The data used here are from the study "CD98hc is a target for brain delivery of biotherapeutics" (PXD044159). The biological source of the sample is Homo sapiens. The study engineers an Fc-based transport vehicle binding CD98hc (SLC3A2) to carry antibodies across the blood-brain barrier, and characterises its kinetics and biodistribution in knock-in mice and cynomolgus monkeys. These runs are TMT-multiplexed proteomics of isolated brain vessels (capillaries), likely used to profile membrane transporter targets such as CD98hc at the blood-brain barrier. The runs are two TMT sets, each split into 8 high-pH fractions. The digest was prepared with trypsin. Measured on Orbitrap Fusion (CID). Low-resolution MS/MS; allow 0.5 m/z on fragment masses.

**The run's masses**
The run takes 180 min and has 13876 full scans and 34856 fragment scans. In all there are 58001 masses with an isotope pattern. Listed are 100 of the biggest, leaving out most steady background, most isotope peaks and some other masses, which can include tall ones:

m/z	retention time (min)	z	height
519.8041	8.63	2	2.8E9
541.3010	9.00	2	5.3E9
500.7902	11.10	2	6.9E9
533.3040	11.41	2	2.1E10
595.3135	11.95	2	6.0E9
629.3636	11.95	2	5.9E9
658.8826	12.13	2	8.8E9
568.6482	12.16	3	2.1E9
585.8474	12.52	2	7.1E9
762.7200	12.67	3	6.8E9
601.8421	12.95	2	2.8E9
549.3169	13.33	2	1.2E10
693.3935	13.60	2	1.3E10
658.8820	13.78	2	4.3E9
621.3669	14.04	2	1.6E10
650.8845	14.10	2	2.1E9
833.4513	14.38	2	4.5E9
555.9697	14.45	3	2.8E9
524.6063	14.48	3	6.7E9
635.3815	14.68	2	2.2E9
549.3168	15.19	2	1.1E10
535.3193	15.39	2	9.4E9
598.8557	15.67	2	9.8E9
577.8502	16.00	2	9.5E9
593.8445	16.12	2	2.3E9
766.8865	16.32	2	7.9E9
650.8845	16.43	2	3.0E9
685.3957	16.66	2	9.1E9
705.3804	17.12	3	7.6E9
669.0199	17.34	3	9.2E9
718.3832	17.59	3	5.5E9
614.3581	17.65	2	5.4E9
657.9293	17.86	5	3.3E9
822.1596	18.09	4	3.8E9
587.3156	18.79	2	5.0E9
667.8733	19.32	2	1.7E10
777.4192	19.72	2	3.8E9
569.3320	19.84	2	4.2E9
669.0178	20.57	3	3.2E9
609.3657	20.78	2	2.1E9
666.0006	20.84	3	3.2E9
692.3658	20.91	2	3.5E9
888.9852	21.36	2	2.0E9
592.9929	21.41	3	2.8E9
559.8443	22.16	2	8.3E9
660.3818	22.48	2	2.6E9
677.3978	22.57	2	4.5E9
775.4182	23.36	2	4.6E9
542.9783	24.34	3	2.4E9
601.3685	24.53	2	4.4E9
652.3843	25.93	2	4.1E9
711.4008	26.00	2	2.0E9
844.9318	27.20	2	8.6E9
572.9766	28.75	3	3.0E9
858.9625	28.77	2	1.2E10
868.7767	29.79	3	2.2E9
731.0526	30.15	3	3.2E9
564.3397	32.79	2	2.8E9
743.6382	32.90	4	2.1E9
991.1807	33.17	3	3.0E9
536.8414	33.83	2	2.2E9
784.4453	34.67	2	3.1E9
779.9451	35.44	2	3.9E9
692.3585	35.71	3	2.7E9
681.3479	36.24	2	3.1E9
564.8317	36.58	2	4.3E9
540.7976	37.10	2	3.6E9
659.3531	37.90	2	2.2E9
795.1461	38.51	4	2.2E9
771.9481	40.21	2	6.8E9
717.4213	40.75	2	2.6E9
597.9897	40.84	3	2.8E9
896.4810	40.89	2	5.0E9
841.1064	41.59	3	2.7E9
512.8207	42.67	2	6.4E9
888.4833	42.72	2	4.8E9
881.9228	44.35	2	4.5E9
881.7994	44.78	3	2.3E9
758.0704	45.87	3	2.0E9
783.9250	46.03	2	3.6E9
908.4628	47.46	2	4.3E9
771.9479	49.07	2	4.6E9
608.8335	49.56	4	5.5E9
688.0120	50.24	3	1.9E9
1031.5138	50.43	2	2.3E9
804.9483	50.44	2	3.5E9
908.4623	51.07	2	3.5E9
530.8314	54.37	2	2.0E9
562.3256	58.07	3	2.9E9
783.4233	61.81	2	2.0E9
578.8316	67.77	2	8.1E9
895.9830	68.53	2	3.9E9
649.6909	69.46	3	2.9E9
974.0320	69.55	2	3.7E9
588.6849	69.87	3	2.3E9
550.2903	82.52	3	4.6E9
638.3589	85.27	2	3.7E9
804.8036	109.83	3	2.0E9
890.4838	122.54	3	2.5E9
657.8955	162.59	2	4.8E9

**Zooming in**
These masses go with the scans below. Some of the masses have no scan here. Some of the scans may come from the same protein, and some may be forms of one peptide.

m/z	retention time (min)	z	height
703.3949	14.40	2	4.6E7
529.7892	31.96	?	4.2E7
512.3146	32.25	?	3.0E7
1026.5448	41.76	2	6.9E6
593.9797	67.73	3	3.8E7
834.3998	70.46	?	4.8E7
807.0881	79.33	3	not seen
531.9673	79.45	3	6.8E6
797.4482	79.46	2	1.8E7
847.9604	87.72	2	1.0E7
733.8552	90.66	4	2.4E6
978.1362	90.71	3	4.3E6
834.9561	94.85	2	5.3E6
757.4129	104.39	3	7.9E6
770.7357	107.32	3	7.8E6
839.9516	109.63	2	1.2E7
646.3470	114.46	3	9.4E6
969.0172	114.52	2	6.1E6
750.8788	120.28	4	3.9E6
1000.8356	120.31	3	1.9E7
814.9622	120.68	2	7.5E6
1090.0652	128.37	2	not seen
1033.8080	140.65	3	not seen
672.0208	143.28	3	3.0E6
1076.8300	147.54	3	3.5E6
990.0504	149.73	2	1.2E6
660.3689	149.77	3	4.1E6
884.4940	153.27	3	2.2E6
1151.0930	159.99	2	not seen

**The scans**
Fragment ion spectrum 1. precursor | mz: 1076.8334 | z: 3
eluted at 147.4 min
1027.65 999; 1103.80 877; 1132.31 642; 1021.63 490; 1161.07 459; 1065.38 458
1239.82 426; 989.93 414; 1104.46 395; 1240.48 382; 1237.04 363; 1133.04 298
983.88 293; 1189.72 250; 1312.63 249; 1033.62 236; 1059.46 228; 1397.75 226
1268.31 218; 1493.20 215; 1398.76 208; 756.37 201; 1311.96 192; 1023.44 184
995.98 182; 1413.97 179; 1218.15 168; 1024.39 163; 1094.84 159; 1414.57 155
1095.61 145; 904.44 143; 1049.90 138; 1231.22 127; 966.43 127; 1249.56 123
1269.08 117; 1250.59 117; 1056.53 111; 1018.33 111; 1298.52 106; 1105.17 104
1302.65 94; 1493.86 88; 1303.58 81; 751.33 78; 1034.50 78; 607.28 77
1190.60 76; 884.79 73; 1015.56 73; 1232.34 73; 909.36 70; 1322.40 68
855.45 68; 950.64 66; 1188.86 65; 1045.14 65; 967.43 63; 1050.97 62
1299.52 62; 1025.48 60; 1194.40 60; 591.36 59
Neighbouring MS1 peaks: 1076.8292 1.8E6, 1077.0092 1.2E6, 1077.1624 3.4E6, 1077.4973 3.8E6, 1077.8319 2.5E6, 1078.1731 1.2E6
Call: [TMT6plex]-EAESC[Carbamidomethyl]DC[Carbamidomethyl]LQGFQLTHSLGGGTGSGM[Oxidation]GTLL
Estimated confidence: leaning, 80%
Other candidates: something unlisted (doubtful, 20%)
Source protein: Tubulin beta-4B chain (TUBB4B, P68371) (or a close relative), if the peptide is right
Labelled peaks: 607.28 is y6, 751.33 is y8, 909.36 is y10, 966.43 is y11, 1023.44 is y12, 1018.33 is y21²⁺, 1194.40 is b8, 1322.40 is b9, 1103.80 is b17²⁺, 1132.31 is b18²⁺, 1239.82 is b21²⁺, 1268.31 is b22²⁺, 1311.96 is b23²⁺, 1413.97 is b25²⁺, 1302.65 is b23-H2O²⁺, 967.43 is y11 M+1

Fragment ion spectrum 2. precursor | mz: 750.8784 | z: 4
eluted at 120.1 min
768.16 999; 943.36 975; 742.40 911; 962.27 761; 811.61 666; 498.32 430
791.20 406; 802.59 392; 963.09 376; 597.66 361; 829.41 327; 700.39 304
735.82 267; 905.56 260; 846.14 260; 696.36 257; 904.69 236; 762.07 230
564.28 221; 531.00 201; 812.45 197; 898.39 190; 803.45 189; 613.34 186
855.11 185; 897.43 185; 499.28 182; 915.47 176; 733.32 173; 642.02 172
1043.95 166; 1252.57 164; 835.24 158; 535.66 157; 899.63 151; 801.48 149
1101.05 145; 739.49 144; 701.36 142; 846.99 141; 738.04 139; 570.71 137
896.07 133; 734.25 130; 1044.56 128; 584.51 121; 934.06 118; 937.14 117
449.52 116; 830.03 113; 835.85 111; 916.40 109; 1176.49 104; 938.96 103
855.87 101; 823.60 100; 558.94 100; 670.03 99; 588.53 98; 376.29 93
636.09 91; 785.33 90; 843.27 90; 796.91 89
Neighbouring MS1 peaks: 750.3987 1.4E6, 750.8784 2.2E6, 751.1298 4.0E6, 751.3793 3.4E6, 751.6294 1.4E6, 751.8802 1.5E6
Call: [TMT6plex]-IQGMEHLENGPSVSVDYNTSDPLIR
Estimated confidence: confident, 99%
Other candidates: n/a
Source protein: Tensin-1 (TNS1, Q9HBL0)
Labelled peaks: 498.32 is y4, 613.34 is y5, 700.39 is y6, 801.48 is y7, 915.47 is y8, 597.66 is y10²⁺, 584.51 is b8²⁺, 670.03 is b10²⁺, 762.07 is b12²⁺, 811.61 is b13²⁺, 855.11 is b14²⁺, 904.69 is b15²⁺, 962.27 is b16²⁺, 1252.57 is b21²⁺, 802.59 is b13-H2O²⁺, 897.43 is y8-H2O or a6, 499.28 is y4 M+1, 701.36 is y6 M+1, 916.40 is y8 M+1

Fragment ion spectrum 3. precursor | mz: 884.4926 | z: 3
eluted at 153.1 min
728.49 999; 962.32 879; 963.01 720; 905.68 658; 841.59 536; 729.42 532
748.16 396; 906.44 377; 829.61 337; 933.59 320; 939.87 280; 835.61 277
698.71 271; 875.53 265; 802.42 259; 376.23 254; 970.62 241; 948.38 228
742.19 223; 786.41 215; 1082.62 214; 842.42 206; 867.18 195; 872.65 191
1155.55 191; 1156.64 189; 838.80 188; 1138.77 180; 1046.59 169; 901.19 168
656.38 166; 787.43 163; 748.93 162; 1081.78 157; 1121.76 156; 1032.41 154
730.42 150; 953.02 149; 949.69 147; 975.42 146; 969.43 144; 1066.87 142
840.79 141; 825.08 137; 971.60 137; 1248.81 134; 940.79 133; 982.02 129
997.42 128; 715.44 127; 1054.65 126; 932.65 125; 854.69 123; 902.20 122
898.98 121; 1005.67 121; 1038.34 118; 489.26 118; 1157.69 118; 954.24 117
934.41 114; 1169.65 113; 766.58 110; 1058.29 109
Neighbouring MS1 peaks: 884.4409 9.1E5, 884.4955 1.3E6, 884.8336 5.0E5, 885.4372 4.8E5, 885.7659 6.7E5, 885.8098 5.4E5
Call: [TMT6plex]-LLVVVTDGESHDGEELPAALK[TMT6plex] as its M+1 isotope
Estimated confidence: confident, 99%
Other candidates: n/a
Source protein: Integrin alpha-10 (ITGA10, O75578)
Labelled peaks: 376.23 is y1, 489.26 is y2, 728.49 is y5, 841.59 is y6, 970.62 is y7, 1156.64 is y9, 898.98 is y15²⁺, 949.69 is y16²⁺, 854.69 is b6, 905.68 is b15²⁺, 962.32 is b16²⁺, 1081.78 is b19²⁺, 1082.62 is y8-NH3, 953.02 is b16-H2O²⁺, 748.16 is b12²⁺ or y12²⁺, 729.42 is y5 M+1, 842.42 is y6 M+1, 971.60 is y7 M+1, 1157.69 is y9 M+1

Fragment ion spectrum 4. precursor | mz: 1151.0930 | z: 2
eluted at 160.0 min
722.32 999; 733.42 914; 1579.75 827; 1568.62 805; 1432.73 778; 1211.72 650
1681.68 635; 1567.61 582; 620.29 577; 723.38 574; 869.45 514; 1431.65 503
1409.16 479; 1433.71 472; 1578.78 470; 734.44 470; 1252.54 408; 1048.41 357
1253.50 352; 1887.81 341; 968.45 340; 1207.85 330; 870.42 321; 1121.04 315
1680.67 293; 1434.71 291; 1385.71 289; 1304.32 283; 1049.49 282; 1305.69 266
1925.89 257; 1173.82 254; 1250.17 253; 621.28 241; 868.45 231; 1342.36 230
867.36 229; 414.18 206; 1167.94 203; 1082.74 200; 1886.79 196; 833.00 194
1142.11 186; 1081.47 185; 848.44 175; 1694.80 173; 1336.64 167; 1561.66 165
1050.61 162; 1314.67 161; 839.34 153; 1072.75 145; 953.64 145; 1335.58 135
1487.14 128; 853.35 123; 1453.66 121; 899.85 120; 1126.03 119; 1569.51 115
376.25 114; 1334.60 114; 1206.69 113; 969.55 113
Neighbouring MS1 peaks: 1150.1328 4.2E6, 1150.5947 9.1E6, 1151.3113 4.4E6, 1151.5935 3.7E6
Call: [TMT6plex]-TLYDFPGN[Deamidated]DAEDLPFK[TMT6plex]
Estimated confidence: tentative, 60%
Other candidates: something unlisted (tentative, 40%)
Source protein: Crk-like protein (CRKL, P46109), if the peptide is right
Labelled peaks: 376.25 is y1, 620.29 is y3, 733.42 is y4, 848.44 is y5, 1048.41 is y7, 1335.58 is y10, 1432.73 is y11, 1579.75 is y12, 1694.80 is y13, 722.32 is b4, 869.45 is b5, 1453.66 is b11, 1568.62 is b12, 1681.68 is b13, 1925.89 is b15, 1561.66 is y12-H2O, 1142.11 is precursor-H2O²⁺, 621.28 is y3 M+1, 723.38 is b4 M+1, 734.44 is y4 M+1, 870.42 is b5 M+1, 1049.49 is y7 M+1, 1433.71 is y11 M+1, 1569.51 is b12 M+1

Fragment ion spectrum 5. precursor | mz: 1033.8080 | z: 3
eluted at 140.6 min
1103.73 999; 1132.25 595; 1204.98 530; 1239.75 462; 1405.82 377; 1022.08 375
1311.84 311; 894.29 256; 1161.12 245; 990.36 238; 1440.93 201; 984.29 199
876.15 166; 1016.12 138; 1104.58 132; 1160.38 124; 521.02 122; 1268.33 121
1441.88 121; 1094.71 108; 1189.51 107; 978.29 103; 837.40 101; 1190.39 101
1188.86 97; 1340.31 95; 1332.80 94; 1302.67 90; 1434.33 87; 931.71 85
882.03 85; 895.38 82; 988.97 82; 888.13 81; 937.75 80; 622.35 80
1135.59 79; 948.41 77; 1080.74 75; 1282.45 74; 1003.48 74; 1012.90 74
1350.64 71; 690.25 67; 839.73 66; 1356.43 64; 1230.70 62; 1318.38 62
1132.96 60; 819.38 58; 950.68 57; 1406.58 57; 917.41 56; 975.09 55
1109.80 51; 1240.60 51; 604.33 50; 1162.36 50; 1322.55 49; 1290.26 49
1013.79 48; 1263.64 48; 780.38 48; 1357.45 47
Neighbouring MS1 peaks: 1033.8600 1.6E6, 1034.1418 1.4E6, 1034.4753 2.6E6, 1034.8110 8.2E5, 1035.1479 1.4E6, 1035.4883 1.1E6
Call: [TMT6plex]-EAESC[Carbamidomethyl]DC[Carbamidomethyl]LQGFQLTHSLGGGTGSGMGTL
Estimated confidence: fairly confident, 90%
Other candidates: n/a
Source protein: Tubulin beta-4B chain (TUBB4B, P68371) (or a close relative)
Labelled peaks: 622.35 is y7, 780.38 is y9, 837.40 is y10, 894.29 is y11, 1332.80 is y15, 1322.55 is b9, 1003.48 is b15²⁺, 1103.73 is b17²⁺, 1132.25 is b18²⁺, 1160.38 is b19²⁺, 1189.51 is b20²⁺, 1239.75 is b21²⁺, 1268.33 is b22²⁺, 1311.84 is b23²⁺, 1340.31 is b24²⁺, 1405.82 is b25²⁺, 1434.33 is b26²⁺, 604.33 is y7-H2O, 819.38 is y10-H2O, 1230.70 is b21-H2O²⁺, 1302.67 is b23-H2O²⁺, 1094.71 is y13 or b17-H2O²⁺, 895.38 is y11 M+1

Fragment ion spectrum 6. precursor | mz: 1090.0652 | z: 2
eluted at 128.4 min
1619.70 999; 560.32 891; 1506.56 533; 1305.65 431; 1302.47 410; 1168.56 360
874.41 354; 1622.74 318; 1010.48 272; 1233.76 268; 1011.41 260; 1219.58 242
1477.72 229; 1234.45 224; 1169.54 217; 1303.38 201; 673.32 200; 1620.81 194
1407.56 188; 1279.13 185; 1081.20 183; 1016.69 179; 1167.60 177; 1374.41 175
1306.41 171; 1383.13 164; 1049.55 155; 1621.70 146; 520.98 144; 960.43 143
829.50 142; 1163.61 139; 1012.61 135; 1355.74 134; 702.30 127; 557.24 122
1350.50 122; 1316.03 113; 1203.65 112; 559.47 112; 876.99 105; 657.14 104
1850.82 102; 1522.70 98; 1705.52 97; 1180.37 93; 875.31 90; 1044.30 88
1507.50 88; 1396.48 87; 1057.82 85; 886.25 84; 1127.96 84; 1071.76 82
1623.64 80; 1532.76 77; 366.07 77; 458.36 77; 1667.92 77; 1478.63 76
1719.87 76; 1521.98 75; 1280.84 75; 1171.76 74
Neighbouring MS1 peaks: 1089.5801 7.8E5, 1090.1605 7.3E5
Call: [TMT6plex]-VMLEGDSEEMGVIPSK[TMT6plex]
Estimated confidence: fairly confident, 90%
Other candidates: n/a
Source protein: Disks large homolog 2 (DLG2, Q15700)
Labelled peaks: 560.32 is y3, 673.32 is y4, 829.50 is y6, 960.43 is y7, 1305.65 is y10, 1477.72 is y12, 1719.87 is y14, 1850.82 is y15, 702.30 is b4, 874.41 is b6, 1219.58 is b9, 1350.50 is b10, 1407.56 is b11, 1506.56 is b12, 1619.70 is b13, 1081.20 is precursor-H2O²⁺, 875.31 is b6 M+1, 1507.50 is b12 M+1, 1620.81 is b13 M+1

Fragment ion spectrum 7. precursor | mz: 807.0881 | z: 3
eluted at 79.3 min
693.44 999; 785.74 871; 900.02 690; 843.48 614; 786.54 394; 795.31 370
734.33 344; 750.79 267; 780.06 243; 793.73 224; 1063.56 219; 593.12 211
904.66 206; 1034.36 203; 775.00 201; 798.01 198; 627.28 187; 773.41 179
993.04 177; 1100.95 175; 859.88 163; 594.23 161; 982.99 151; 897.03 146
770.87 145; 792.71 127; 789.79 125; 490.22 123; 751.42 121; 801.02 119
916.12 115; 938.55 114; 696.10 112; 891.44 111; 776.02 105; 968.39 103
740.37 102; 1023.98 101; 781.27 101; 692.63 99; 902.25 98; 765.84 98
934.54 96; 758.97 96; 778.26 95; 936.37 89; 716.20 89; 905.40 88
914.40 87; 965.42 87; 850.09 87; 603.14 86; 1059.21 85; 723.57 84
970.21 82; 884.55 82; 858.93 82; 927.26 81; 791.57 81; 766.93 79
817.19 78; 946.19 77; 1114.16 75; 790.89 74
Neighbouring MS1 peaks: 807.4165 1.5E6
Call: AM[Oxidation]DTWLNADPHNVVVLHNK[TMT6plex]
Estimated confidence: confident, 99%
Other candidates: n/a
Source protein: Tensin-1 (TNS1, Q9HBL0)
Labelled peaks: 490.22 is y2, 627.28 is y3, 740.37 is y4, 938.55 is y6, 693.44 is y10²⁺, 750.79 is y11²⁺, 843.48 is y13²⁺, 900.02 is y14²⁺, 993.04 is y15²⁺, 1100.95 is y17²⁺, 734.33 is b6, 1034.36 is b9, 897.03 is b16²⁺, 965.42 is b17²⁺, 603.14 is b5-H2O

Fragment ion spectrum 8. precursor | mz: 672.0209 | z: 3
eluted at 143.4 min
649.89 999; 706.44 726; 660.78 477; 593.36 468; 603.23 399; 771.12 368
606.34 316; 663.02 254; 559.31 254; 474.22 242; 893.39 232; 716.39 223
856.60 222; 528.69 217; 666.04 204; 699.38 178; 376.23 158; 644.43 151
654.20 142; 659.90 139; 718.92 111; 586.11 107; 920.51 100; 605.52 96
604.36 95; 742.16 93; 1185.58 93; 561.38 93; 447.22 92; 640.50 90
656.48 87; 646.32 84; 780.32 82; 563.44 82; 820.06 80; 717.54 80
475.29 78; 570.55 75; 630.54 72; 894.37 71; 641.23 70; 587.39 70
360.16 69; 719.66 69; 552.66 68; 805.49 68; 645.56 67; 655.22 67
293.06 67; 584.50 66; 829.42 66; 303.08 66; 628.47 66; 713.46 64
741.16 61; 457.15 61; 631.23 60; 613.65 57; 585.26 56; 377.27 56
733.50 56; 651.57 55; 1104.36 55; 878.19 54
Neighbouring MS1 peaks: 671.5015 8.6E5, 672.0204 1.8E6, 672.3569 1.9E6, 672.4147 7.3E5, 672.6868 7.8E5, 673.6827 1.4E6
Call: [TMT6plex]-VYSNSIYELLENGQR
Estimated confidence: confident, 99%
Other candidates: n/a
Source protein: Stimulator of interferon genes protein (STING1, Q86WV6)
Labelled peaks: 303.08 is y2, 360.16 is y3, 474.22 is y4, 603.23 is y5, 716.39 is y6, 829.42 is y7, 780.32 is b5, 893.39 is b6, 528.69 is b7²⁺, 1185.58 is b8, 593.36 is b8²⁺, 649.89 is b9²⁺, 706.44 is b10²⁺, 771.12 is b11²⁺, 856.60 is b13²⁺, 920.51 is b14²⁺, 457.15 is y4-NH3, 699.38 is y6-NH3, 561.38 is y9²⁺ or b3-H2O, 666.04 is precursor-H2O³⁺, 475.29 is y4 M+1, 604.36 is y5 M+1, 717.54 is y6 M+1, 894.37 is b6 M+1

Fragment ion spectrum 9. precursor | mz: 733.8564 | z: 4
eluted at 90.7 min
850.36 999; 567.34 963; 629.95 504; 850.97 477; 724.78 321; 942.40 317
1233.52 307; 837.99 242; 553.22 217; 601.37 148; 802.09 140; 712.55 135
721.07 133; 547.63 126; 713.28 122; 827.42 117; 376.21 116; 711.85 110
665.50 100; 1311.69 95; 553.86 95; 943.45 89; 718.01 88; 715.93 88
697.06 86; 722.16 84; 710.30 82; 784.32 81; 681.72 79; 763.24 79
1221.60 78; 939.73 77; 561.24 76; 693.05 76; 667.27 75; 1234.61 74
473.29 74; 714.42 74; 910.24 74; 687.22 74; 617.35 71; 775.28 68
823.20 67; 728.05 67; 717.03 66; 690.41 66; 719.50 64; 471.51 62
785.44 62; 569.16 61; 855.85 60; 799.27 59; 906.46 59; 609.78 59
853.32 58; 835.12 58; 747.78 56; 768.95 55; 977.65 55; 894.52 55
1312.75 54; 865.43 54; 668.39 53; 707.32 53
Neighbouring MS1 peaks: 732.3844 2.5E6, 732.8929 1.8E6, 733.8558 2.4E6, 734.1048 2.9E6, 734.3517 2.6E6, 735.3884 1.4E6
Call: [TMT6plex]-SYSPYDYQPC[Carbamidomethyl]LAGPNQDFHSK[TMT6plex]
Estimated confidence: confident, 99%
Other candidates: n/a
Source protein: Tensin-1 (TNS1, Q9HBL0)
Labelled peaks: 376.21 is y1, 601.37 is y8²⁺, 629.95 is y9²⁺, 665.50 is y10²⁺, 802.09 is y12²⁺, 850.36 is y13²⁺, 827.42 is b5, 942.40 is b6, 1233.52 is b8, 837.99 is b12²⁺, 553.22 is b7²⁺ or y7²⁺, 567.34 is b3 or y13³⁺, 943.45 is b6 M+1, 1234.61 is b8 M+1

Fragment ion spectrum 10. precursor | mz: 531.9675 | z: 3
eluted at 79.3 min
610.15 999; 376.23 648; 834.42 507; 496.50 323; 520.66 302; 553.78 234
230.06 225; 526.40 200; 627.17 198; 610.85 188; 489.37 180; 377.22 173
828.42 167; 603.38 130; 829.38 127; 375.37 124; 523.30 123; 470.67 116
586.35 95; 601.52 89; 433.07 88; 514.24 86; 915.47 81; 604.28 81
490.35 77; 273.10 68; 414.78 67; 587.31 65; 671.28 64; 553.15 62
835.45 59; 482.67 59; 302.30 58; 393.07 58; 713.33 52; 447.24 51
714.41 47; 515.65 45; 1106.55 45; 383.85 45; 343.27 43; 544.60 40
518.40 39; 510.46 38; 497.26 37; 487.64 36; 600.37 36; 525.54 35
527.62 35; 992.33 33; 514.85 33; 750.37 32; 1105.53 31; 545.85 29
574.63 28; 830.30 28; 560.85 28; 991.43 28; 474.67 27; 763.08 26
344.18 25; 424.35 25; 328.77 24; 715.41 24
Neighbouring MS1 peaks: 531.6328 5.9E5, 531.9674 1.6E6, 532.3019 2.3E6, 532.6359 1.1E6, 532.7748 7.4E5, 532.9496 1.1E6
Call: [TMT6plex]-LPSGEDYNLK[TMT6plex]
Estimated confidence: fairly confident, 90%
Other candidates: [TMT6plex]-EEDM[Oxidation]LELLK[TMT6plex] (doubtful, 5%)
More than one peptide fits the precursor and some of the fragments.
Source protein: Protein SGT1 homolog (SUGT1, Q9Y2Z0)
Labelled peaks for the first candidate: 376.23 is y1, 489.37 is y2, 603.38 is y3, 343.27 is b1, 713.33 is b5, 828.42 is b6, 414.78 is b6²⁺, 991.43 is b7, 496.50 is b7²⁺, 1105.53 is b8, 610.15 is b9²⁺, 586.35 is y3-NH3, 377.22 is y1 M+1, 490.35 is y2 M+1

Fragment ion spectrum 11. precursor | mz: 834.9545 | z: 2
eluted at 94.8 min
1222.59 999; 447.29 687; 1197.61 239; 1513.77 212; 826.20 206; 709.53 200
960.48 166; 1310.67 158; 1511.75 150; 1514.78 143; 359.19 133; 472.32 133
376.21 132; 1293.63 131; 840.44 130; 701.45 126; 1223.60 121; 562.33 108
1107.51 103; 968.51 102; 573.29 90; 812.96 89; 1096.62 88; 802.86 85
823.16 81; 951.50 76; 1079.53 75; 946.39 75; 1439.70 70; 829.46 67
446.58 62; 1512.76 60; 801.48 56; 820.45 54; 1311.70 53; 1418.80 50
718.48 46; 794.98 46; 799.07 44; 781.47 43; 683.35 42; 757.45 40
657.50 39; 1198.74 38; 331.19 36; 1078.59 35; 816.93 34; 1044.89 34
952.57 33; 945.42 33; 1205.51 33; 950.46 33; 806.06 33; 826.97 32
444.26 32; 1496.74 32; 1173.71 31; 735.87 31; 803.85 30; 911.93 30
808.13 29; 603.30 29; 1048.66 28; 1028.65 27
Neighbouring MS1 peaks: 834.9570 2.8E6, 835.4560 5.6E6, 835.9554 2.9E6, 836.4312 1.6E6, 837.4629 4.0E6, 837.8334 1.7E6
Call: [TMT6plex]-ELTQQMFDAK[TMT6plex]
Estimated confidence: confident, 99%
Other candidates: n/a
Source protein: Tubulin beta-4B chain (TUBB4B, P68371) (or a close relative)
Labelled peaks: 376.21 is y1, 447.29 is y2, 562.33 is y3, 709.53 is y4, 840.44 is y5, 968.51 is y6, 1096.62 is y7, 1197.61 is y8, 1310.67 is y9, 359.19 is b1, 472.32 is b2, 573.29 is b3, 701.45 is b4, 829.46 is b5, 960.48 is b6, 1107.51 is b7, 1222.59 is b8, 1293.63 is b9, 950.46 is y6-H2O, 951.50 is y6-NH3, 1078.59 is y7-H2O, 683.35 is b4-H2O, 1205.51 is b8-NH3, 331.19 is a1, 444.26 is a2, 801.48 is a5, 826.20 is precursor-H2O²⁺, 952.57 is y6-NH3 M+1, 1198.74 is y8 M+1, 1223.60 is b8 M+1, 1311.70 is y9 M+1

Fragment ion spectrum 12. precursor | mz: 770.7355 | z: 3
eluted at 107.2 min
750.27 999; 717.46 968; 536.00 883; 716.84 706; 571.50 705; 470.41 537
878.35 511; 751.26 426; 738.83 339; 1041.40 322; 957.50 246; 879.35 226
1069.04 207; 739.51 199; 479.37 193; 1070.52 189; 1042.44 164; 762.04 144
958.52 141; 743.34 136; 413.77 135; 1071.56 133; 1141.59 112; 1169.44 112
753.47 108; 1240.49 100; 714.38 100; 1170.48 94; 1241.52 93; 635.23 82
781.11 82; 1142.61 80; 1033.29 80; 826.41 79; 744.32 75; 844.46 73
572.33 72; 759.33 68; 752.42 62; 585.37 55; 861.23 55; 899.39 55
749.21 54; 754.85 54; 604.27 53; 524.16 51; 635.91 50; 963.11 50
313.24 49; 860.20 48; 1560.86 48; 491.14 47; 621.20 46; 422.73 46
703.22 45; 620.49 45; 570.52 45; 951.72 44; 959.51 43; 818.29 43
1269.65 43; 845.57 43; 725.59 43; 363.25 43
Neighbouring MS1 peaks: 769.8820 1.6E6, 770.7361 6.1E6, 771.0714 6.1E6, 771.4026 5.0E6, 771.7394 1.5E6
Call: [TMT6plex]-GAGQTVTIIAQYQPEDYAR
Estimated confidence: confident, 99%
Other candidates: n/a
Source protein: Disks large homolog 2 (DLG2, Q15700)
Labelled peaks: 524.16 is y4, 750.27 is y6, 878.35 is y7, 1041.40 is y8, 1169.44 is y9, 585.37 is y9²⁺, 1240.49 is y10, 621.20 is y10²⁺, 743.34 is b6, 844.46 is b7, 957.50 is b8, 479.37 is b8²⁺, 1070.52 is b9, 536.00 is b9²⁺, 1141.59 is b10, 571.50 is b10²⁺, 1269.65 is b11, 716.84 is b12²⁺, 1560.86 is b13, 781.11 is b13²⁺, 951.72 is b16²⁺, 1033.29 is b17²⁺, 1069.04 is b18²⁺, 861.23 is y7-NH3, 826.41 is b7-H2O, 635.23 is y5-H2O or b11²⁺, 744.32 is b6 M+1, 751.26 is y6 M+1, 845.57 is b7 M+1, 879.35 is y7 M+1, 958.52 is b8 M+1, 1042.44 is y8 M+1, 1071.56 is b9 M+1, 1142.61 is b10 M+1, 1170.48 is y9 M+1, 1241.52 is y10 M+1

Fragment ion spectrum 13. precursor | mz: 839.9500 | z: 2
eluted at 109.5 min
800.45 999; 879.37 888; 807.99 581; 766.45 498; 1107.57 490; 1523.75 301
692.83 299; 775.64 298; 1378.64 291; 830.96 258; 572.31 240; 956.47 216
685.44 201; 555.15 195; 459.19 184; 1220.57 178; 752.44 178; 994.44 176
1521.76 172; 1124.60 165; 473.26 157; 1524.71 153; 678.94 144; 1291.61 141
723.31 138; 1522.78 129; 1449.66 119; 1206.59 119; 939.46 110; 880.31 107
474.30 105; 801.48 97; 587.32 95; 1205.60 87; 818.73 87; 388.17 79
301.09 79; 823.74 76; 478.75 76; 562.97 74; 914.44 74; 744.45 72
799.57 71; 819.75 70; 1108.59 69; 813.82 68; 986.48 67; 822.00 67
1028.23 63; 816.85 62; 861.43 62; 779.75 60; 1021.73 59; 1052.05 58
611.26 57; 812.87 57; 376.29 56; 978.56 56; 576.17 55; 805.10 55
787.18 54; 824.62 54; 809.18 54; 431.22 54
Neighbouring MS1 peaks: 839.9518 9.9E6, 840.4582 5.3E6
Call: [TMT6plex]-ASALIDRPAPYFE
Estimated confidence: confident, 99%
Other candidates: n/a
Source protein: Band 4.1-like protein 3 (EPB41L3, Q9Y2J2)
Labelled peaks: 555.15 is y4, 723.31 is y6, 879.37 is y7, 994.44 is y8, 1107.57 is y9, 1220.57 is y10, 1291.61 is y11, 1378.64 is y12, 301.09 is b1, 388.17 is b2, 459.19 is b3, 572.31 is b4, 685.44 is b5, 800.45 is b6, 956.47 is b7, 478.75 is b7²⁺, 1124.60 is b9, 692.83 is b11²⁺, 766.45 is b12²⁺, 861.43 is y7-H2O, 939.46 is b7-NH3, 431.22 is a3, 830.96 is precursor-H2O²⁺, 801.48 is b6 M+1, 880.31 is y7 M+1, 1108.59 is y9 M+1

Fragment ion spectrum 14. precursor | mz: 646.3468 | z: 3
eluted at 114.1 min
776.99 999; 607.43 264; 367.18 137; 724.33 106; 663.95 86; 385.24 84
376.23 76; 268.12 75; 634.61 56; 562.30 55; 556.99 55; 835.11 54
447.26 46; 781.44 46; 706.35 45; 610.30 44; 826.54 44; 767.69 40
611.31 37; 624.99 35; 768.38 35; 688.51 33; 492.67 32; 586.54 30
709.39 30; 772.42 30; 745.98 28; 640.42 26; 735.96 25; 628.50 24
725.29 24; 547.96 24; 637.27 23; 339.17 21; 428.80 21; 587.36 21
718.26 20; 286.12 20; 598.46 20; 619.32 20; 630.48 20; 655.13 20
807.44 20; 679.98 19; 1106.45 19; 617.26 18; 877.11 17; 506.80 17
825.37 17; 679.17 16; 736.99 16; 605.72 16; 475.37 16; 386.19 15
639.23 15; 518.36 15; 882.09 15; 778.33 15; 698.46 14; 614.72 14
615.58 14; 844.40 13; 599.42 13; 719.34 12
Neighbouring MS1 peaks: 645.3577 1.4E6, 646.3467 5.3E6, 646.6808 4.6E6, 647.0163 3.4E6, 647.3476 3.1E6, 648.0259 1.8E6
Compared with scan 11, this peptide measures about 268.12 Da heavier. The peaks in common include that scan's y1, y2, y3 and y4.
Call: ALTVPELTQQM[Oxidation]FDAK[TMT6plex]
Estimated confidence: confident, 99%
Other candidates: n/a
Source protein: Tubulin beta-4B chain (TUBB4B, P68371) (or a close relative)
Labelled peaks: 376.23 is y1, 447.26 is y2, 562.30 is y3, 709.39 is y4, 428.80 is y5²⁺, 492.67 is y6²⁺, 556.99 is y7²⁺, 607.43 is y8²⁺, 663.95 is y9²⁺, 776.99 is y11²⁺, 826.54 is y12²⁺, 286.12 is b3, 385.24 is b4, 724.33 is b7, 745.98 is b13²⁺, 781.44 is b14²⁺, 268.12 is b3-H2O, 367.18 is b4-H2O, 706.35 is b7-H2O, 772.42 is b14-H2O²⁺, 386.19 is b4 M+1, 725.29 is b7 M+1

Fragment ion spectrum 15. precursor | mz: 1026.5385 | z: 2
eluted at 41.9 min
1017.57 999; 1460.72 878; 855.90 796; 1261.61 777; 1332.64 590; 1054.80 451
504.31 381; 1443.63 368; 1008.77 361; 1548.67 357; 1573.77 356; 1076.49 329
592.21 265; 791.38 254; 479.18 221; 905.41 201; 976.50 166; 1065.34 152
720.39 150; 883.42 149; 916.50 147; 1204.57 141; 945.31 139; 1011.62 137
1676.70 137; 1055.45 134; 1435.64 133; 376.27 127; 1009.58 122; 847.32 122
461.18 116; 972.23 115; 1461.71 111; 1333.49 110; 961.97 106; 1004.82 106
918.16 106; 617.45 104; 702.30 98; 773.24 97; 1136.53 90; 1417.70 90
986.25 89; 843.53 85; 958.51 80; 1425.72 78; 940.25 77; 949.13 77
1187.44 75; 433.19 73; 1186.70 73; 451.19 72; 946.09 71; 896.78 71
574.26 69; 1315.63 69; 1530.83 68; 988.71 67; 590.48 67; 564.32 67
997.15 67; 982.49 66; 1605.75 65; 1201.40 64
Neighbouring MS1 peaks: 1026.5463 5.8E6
Call: EIVHIQAGQC[Carbamidomethyl]GNQIGAK[TMT6plex]
Estimated confidence: tentative, 45%
Other candidates: EIVHLQAGQC[Carbamidomethyl]GNQIGAK[TMT6plex] (tentative, 45%)
The sequence fits with Ile and with Leu.
Source protein: Tubulin beta-4B chain (TUBB4B, P68371) (or a close relative)
Labelled peaks for the first candidate: 376.27 is y1, 504.31 is y3, 617.45 is y4, 916.50 is y7, 1076.49 is y8, 1204.57 is y9, 1261.61 is y10, 1332.64 is y11, 1460.72 is y12, 1573.77 is y13, 855.90 is y14²⁺, 905.41 is y15²⁺, 961.97 is y16²⁺, 479.18 is b4, 592.21 is b5, 720.39 is b6, 791.38 is b7, 976.50 is b9, 1136.53 is b10, 1435.64 is b13, 1548.67 is b14, 1605.75 is b15, 1676.70 is b16, 1186.70 is y9-H2O, 1187.44 is y9-NH3, 1315.63 is y11-NH3, 1443.63 is y12-NH3, 461.18 is b4-H2O, 574.26 is b5-H2O, 702.30 is b6-H2O, 773.24 is b7-H2O, 958.51 is b9-H2O, 1417.70 is b13-H2O, 1530.83 is b14-H2O, 451.19 is a4, 564.32 is a5, 1017.57 is precursor-H2O²⁺, 1333.49 is y11 M+1, 1461.71 is y12 M+1

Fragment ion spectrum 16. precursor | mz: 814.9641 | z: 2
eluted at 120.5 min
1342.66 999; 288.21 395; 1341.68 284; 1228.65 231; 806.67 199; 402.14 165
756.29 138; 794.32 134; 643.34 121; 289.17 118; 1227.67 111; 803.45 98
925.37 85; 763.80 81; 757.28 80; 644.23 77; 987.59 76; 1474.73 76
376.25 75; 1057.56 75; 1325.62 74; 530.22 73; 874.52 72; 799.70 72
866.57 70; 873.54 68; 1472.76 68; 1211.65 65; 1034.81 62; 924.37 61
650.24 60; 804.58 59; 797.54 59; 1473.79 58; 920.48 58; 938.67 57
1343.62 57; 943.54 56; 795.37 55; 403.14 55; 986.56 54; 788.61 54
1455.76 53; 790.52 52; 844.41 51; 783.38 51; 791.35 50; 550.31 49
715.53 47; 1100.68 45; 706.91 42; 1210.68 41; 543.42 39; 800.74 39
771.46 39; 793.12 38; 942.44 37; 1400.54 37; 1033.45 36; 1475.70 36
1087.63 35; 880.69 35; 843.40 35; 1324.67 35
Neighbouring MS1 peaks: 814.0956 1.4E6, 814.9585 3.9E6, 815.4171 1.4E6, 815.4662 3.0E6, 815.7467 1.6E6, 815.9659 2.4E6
Call: [TMT6plex]-GDQILSVNGIDLR
Estimated confidence: confident, 99%
Other candidates: n/a
Source protein: Disks large homolog 2 (DLG2, Q15700)
Labelled peaks: 288.21 is y2, 403.14 is y3, 873.54 is y8, 986.56 is y9, 550.31 is y10²⁺, 1227.67 is y11, 1342.66 is y12, 402.14 is b2, 530.22 is b3, 643.34 is b4, 756.29 is b5, 843.40 is b6, 942.44 is b7, 1341.68 is b11, 1210.68 is y11-NH3, 1325.62 is y12-NH3, 925.37 is b7-NH3, 806.67 is precursor-NH3²⁺, 757.28 is b5 M+1, 1343.62 is y12 M+1

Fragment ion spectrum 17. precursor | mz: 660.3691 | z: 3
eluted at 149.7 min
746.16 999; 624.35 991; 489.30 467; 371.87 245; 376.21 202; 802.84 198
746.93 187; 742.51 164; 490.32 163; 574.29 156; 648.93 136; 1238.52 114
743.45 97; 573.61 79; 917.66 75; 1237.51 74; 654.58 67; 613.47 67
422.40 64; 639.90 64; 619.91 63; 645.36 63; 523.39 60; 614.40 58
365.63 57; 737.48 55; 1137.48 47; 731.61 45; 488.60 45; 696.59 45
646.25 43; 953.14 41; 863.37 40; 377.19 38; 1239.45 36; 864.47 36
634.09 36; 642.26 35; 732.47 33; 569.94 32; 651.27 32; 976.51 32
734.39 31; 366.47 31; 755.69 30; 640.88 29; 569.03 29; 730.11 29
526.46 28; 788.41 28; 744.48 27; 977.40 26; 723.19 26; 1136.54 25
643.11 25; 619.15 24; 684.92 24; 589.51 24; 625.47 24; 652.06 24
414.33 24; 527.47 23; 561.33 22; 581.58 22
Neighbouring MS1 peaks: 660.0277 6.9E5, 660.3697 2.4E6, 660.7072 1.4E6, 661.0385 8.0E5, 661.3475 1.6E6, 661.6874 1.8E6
Call: [TMT6plex]-EDFIELC[Carbamidomethyl]TPGVIK[TMT6plex]
Estimated confidence: confident, 99%
Other candidates: n/a
Source protein: Glucocorticoid receptor (NR3C1, P04150)
Labelled peaks: 376.21 is y1, 489.30 is y2, 645.36 is y4, 742.51 is y5, 371.87 is y5²⁺, 422.40 is y6²⁺, 734.39 is b4, 863.37 is b5, 976.51 is b6, 1136.54 is b7, 1237.51 is b8, 746.16 is b11²⁺, 802.84 is b12²⁺, 377.19 is y1 M+1, 490.32 is y2 M+1, 743.45 is y5 M+1

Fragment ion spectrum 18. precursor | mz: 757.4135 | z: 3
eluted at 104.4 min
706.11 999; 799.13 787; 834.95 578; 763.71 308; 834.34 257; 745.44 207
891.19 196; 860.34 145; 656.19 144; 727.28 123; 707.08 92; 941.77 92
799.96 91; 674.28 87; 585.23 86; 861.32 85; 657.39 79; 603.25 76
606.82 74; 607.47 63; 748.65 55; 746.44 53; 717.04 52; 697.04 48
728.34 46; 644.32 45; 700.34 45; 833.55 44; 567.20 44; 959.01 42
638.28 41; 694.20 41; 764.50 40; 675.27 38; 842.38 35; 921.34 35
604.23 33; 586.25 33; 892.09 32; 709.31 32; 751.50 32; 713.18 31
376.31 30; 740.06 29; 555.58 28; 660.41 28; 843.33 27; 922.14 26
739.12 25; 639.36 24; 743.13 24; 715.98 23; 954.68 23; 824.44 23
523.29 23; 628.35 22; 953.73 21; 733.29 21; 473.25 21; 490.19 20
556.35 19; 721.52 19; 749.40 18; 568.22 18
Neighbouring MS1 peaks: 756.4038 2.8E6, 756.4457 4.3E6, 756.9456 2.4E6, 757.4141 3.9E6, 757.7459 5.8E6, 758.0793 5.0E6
Call: ATSETLAADPTPAATIVHFK[TMT6plex]
Estimated confidence: confident, 99%
Other candidates: n/a
Source protein: Tensin-1 (TNS1, Q9HBL0)
Labelled peaks: 376.31 is y1, 523.29 is y2, 660.41 is y3, 706.11 is y11²⁺, 763.71 is y12²⁺, 799.13 is y13²⁺, 834.95 is y14²⁺, 891.19 is y15²⁺, 941.77 is y16²⁺, 490.19 is b5, 603.25 is b6, 674.28 is b7, 745.44 is b8, 860.34 is b9, 585.23 is b6-H2O, 656.19 is b7-H2O, 727.28 is b8-H2O, 586.25 is b6-H2O M+1, 604.23 is b6 M+1, 675.27 is b7 M+1, 728.34 is b8-H2O M+1, 746.44 is b8 M+1, 861.32 is b9 M+1

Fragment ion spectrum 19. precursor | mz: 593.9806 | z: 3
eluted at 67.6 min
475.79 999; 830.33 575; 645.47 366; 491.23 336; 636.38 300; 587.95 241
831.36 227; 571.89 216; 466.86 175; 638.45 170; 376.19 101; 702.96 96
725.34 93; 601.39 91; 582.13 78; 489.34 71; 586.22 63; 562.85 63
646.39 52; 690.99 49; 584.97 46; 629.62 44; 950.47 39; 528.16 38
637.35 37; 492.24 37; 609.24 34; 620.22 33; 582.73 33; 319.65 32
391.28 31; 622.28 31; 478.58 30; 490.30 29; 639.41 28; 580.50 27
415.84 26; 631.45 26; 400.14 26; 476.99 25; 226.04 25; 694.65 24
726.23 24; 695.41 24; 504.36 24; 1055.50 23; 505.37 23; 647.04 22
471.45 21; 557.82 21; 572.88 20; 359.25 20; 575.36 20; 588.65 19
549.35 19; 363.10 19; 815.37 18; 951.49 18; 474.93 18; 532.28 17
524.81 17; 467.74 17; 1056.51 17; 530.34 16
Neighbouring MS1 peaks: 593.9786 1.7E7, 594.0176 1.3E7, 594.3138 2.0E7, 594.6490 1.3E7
Call: HYVYGPLPQSFDK[TMT6plex]
Estimated confidence: confident, 99%
Other candidates: n/a
Source protein: Cytochrome c oxidase subunit 4 isoform 1, mitochondrial (COX4I1, P13073)
Labelled peaks: 376.19 is y1, 491.23 is y2, 638.45 is y3, 319.65 is y3²⁺, 725.34 is y4, 950.47 is y6, 475.79 is y6²⁺, 609.24 is y9²⁺, 690.99 is y10²⁺, 400.14 is b3, 620.22 is b5, 830.33 is b7, 415.84 is b7²⁺, 1055.50 is b9, 528.16 is b9²⁺, 645.47 is b11²⁺, 702.96 is b12²⁺, 466.86 is y6-H2O²⁺, 636.38 is b11-H2O²⁺, 571.89 is b10²⁺ or y8-H2O²⁺, 587.95 is precursor-H2O³⁺, 492.24 is y2 M+1, 639.41 is y3 M+1, 726.23 is y4 M+1, 831.36 is b7 M+1, 951.49 is y6 M+1, 1056.51 is b9 M+1

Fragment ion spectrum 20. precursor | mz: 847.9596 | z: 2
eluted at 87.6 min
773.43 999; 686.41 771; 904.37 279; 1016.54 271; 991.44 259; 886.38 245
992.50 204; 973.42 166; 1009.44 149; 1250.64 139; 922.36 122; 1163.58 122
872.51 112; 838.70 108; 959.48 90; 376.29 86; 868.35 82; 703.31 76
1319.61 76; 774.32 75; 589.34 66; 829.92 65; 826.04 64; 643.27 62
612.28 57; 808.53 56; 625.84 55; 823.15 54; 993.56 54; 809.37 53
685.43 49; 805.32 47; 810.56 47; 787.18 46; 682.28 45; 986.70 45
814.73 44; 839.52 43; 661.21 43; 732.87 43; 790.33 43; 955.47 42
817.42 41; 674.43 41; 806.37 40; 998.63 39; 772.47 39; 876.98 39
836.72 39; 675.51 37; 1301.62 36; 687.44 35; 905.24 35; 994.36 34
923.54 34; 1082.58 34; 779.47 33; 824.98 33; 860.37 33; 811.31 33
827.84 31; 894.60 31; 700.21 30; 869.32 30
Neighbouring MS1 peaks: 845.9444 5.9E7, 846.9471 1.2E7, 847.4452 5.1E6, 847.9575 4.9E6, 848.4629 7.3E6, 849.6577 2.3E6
Call: TETISFGSVSPGGVK[TMT6plex]
Estimated confidence: confident, 99%
Other candidates: n/a
Source protein: Band 4.1-like protein 3 (EPB41L3, Q9Y2J2)
Labelled peaks: 376.29 is y1, 589.34 is y4, 686.41 is y5, 773.43 is y6, 872.51 is y7, 959.48 is y8, 1016.54 is y9, 1163.58 is y10, 1250.64 is y11, 625.84 is y11²⁺, 732.87 is y13²⁺, 922.36 is b9, 1009.44 is b10, 1319.61 is b14, 998.63 is y9-H2O, 661.21 is b6-H2O, 805.32 is b8-H2O, 904.37 is b9-H2O, 991.44 is b10-H2O, 1301.62 is b14-H2O, 838.70 is precursor-H2O²⁺, 687.44 is y5 M+1, 774.32 is y6 M+1, 905.24 is b9-H2O M+1, 923.54 is b9 M+1, 992.50 is b10-H2O M+1

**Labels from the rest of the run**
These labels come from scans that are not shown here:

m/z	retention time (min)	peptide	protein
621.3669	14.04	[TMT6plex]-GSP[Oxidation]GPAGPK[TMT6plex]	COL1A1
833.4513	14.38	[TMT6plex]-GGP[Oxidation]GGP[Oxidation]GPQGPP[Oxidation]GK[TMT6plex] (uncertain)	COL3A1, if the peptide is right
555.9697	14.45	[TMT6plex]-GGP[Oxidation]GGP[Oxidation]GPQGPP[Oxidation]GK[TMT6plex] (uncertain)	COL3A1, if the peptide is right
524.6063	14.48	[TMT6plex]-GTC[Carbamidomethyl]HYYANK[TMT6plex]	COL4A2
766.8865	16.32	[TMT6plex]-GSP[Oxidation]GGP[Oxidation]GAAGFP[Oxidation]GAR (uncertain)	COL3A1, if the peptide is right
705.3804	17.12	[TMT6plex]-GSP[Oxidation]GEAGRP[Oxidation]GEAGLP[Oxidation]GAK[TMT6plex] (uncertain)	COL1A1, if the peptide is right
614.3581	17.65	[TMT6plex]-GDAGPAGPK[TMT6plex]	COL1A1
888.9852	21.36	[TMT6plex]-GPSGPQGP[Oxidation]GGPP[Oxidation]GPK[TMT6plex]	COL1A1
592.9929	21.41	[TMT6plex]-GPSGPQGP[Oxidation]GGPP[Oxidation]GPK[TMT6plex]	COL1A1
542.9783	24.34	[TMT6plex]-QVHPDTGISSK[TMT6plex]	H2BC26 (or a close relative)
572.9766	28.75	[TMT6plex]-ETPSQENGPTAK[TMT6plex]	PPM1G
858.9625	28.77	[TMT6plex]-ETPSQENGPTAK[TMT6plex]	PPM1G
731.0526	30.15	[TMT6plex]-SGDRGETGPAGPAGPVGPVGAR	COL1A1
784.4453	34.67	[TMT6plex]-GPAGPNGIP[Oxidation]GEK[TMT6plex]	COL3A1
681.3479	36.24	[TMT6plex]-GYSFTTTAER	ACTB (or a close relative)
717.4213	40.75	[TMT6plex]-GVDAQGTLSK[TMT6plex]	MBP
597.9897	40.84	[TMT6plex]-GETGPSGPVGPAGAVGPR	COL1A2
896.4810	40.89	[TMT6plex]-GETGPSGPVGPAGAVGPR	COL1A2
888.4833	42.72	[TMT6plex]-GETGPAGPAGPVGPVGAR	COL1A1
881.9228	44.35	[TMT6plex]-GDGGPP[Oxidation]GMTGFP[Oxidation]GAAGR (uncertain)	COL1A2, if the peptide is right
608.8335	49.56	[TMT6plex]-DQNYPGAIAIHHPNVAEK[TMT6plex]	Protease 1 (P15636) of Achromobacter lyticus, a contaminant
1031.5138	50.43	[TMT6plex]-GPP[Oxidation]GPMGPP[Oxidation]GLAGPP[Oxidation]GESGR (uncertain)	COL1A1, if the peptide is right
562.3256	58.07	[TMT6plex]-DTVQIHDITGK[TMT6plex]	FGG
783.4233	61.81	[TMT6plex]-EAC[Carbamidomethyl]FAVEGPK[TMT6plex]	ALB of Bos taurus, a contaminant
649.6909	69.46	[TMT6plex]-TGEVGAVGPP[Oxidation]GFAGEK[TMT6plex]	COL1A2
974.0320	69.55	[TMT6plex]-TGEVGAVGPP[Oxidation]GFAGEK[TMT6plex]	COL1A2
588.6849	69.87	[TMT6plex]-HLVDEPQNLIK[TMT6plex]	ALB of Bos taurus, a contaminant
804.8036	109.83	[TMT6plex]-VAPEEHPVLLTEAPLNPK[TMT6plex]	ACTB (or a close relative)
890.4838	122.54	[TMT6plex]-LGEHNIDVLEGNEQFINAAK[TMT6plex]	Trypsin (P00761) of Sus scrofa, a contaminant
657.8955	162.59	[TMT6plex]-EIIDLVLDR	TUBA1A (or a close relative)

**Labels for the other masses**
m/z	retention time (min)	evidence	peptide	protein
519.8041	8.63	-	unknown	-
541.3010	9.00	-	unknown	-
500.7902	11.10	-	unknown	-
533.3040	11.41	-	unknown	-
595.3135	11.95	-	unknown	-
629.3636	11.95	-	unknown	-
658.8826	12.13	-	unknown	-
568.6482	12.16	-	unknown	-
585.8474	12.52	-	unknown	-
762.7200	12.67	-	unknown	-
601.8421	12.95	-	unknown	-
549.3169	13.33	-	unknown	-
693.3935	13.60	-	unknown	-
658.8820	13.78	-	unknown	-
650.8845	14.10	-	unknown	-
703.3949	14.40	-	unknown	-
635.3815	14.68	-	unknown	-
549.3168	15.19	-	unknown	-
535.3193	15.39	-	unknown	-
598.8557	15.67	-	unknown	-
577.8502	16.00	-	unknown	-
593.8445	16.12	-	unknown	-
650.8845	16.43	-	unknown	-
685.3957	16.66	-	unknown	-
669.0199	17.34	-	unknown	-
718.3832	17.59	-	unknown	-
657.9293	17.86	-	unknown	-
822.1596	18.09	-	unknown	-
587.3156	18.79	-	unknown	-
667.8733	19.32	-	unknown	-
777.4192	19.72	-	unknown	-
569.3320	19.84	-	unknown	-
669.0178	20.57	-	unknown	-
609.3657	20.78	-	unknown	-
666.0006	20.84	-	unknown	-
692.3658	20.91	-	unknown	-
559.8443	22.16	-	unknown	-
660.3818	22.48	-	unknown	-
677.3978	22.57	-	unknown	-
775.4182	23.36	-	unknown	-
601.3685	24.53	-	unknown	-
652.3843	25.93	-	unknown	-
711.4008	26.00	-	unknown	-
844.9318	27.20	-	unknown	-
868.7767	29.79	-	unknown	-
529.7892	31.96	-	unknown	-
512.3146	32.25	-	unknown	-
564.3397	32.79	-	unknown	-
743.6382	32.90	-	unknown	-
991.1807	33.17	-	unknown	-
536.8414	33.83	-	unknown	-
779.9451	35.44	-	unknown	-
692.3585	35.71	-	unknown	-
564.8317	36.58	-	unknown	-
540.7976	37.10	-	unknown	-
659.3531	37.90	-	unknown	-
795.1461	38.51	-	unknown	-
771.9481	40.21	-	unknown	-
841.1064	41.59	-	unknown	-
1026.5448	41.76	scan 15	EIVHIQAGQC[Carbamidomethyl]GNQIGAK[TMT6plex] (I or L uncertain)	TUBB4B (or a close relative)
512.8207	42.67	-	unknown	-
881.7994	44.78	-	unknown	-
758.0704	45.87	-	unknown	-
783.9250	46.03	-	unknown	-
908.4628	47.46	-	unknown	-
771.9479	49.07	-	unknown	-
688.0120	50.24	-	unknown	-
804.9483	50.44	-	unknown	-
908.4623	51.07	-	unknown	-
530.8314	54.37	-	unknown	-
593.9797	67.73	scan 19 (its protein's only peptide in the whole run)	HYVYGPLPQSFDK[TMT6plex]	COX4I1 (rests on one peptide)
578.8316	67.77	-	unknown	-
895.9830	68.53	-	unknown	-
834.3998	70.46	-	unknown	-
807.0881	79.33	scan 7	AM[Oxidation]DTWLNADPHNVVVLHNK[TMT6plex]	TNS1
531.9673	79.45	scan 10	[TMT6plex]-LPSGEDYNLK[TMT6plex]	SUGT1
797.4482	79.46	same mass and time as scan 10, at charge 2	[TMT6plex]-LPSGEDYNLK[TMT6plex]	SUGT1
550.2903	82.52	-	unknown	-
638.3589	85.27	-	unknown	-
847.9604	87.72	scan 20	TETISFGSVSPGGVK[TMT6plex]	EPB41L3
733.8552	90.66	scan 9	[TMT6plex]-SYSPYDYQPC[Carbamidomethyl]LAGPNQDFHSK[TMT6plex]	TNS1
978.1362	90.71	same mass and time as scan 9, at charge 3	[TMT6plex]-SYSPYDYQPC[Carbamidomethyl]LAGPNQDFHSK[TMT6plex]	TNS1
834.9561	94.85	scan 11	[TMT6plex]-ELTQQMFDAK[TMT6plex]	TUBB4B (or a close relative)
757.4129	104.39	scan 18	ATSETLAADPTPAATIVHFK[TMT6plex]	TNS1
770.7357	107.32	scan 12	[TMT6plex]-GAGQTVTIIAQYQPEDYAR	DLG2
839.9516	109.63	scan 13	[TMT6plex]-ASALIDRPAPYFE	EPB41L3
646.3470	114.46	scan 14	ALTVPELTQQM[Oxidation]FDAK[TMT6plex]	TUBB4B (or a close relative)
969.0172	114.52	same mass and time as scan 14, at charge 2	ALTVPELTQQM[Oxidation]FDAK[TMT6plex]	TUBB4B (or a close relative)
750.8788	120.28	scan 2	[TMT6plex]-IQGMEHLENGPSVSVDYNTSDPLIR	TNS1
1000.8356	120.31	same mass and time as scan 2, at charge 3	[TMT6plex]-IQGMEHLENGPSVSVDYNTSDPLIR	TNS1
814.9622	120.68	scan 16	[TMT6plex]-GDQILSVNGIDLR	DLG2
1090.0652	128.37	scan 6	[TMT6plex]-VMLEGDSEEMGVIPSK[TMT6plex]	DLG2
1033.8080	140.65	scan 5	[TMT6plex]-EAESC[Carbamidomethyl]DC[Carbamidomethyl]LQGFQLTHSLGGGTGSGMGTL	TUBB4B (or a close relative)
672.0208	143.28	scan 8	[TMT6plex]-VYSNSIYELLENGQR	STING1
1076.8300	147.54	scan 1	[TMT6plex]-EAESC[Carbamidomethyl]DC[Carbamidomethyl]LQGFQLTHSLGGGTGSGM[Oxidation]GTLL (uncertain)	TUBB4B (or a close relative), if the peptide is right
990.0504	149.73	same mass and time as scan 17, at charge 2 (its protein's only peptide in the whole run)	[TMT6plex]-EDFIELC[Carbamidomethyl]TPGVIK[TMT6plex]	NR3C1 (rests on one peptide)
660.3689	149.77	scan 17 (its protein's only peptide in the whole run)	[TMT6plex]-EDFIELC[Carbamidomethyl]TPGVIK[TMT6plex]	NR3C1 (rests on one peptide)
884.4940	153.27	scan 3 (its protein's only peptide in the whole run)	[TMT6plex]-LLVVVTDGESHDGEELPAALK[TMT6plex] as its M+1 isotope	ITGA10 (rests on one peptide)
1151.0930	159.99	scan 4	[TMT6plex]-TLYDFPGN[Deamidated]DAEDLPFK[TMT6plex] (uncertain)	CRKL, if the peptide is right

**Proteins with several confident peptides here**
- Scans 2, 7, 9 and 18: 4 peptides of Tensin-1 (TNS1, Q9HBL0). These scans cover residues 221-239, 436-460, 917-937 and 1725-1744 of its 1839 residues.
- Scans 5, 11, 14 and 15: 4 peptides of Tubulin beta-4B chain (TUBB4B, P68371). These scans cover residues 3-19, 123-150 and 283-297 of its 445 residues. Each could also come from a close relative. Scan 1 may belong here too.
- Scans 6, 12 and 16: 3 peptides of Disks large homolog 2 (DLG2, Q15700). These scans cover residues 464-476, 489-507 and 584-599 of its 870 residues.
- Scans 13 and 20: 2 peptides of Band 4.1-like protein 3 (EPB41L3, Q9Y2J2). These scans cover residues 419-431 and 953-967 of its 1087 residues.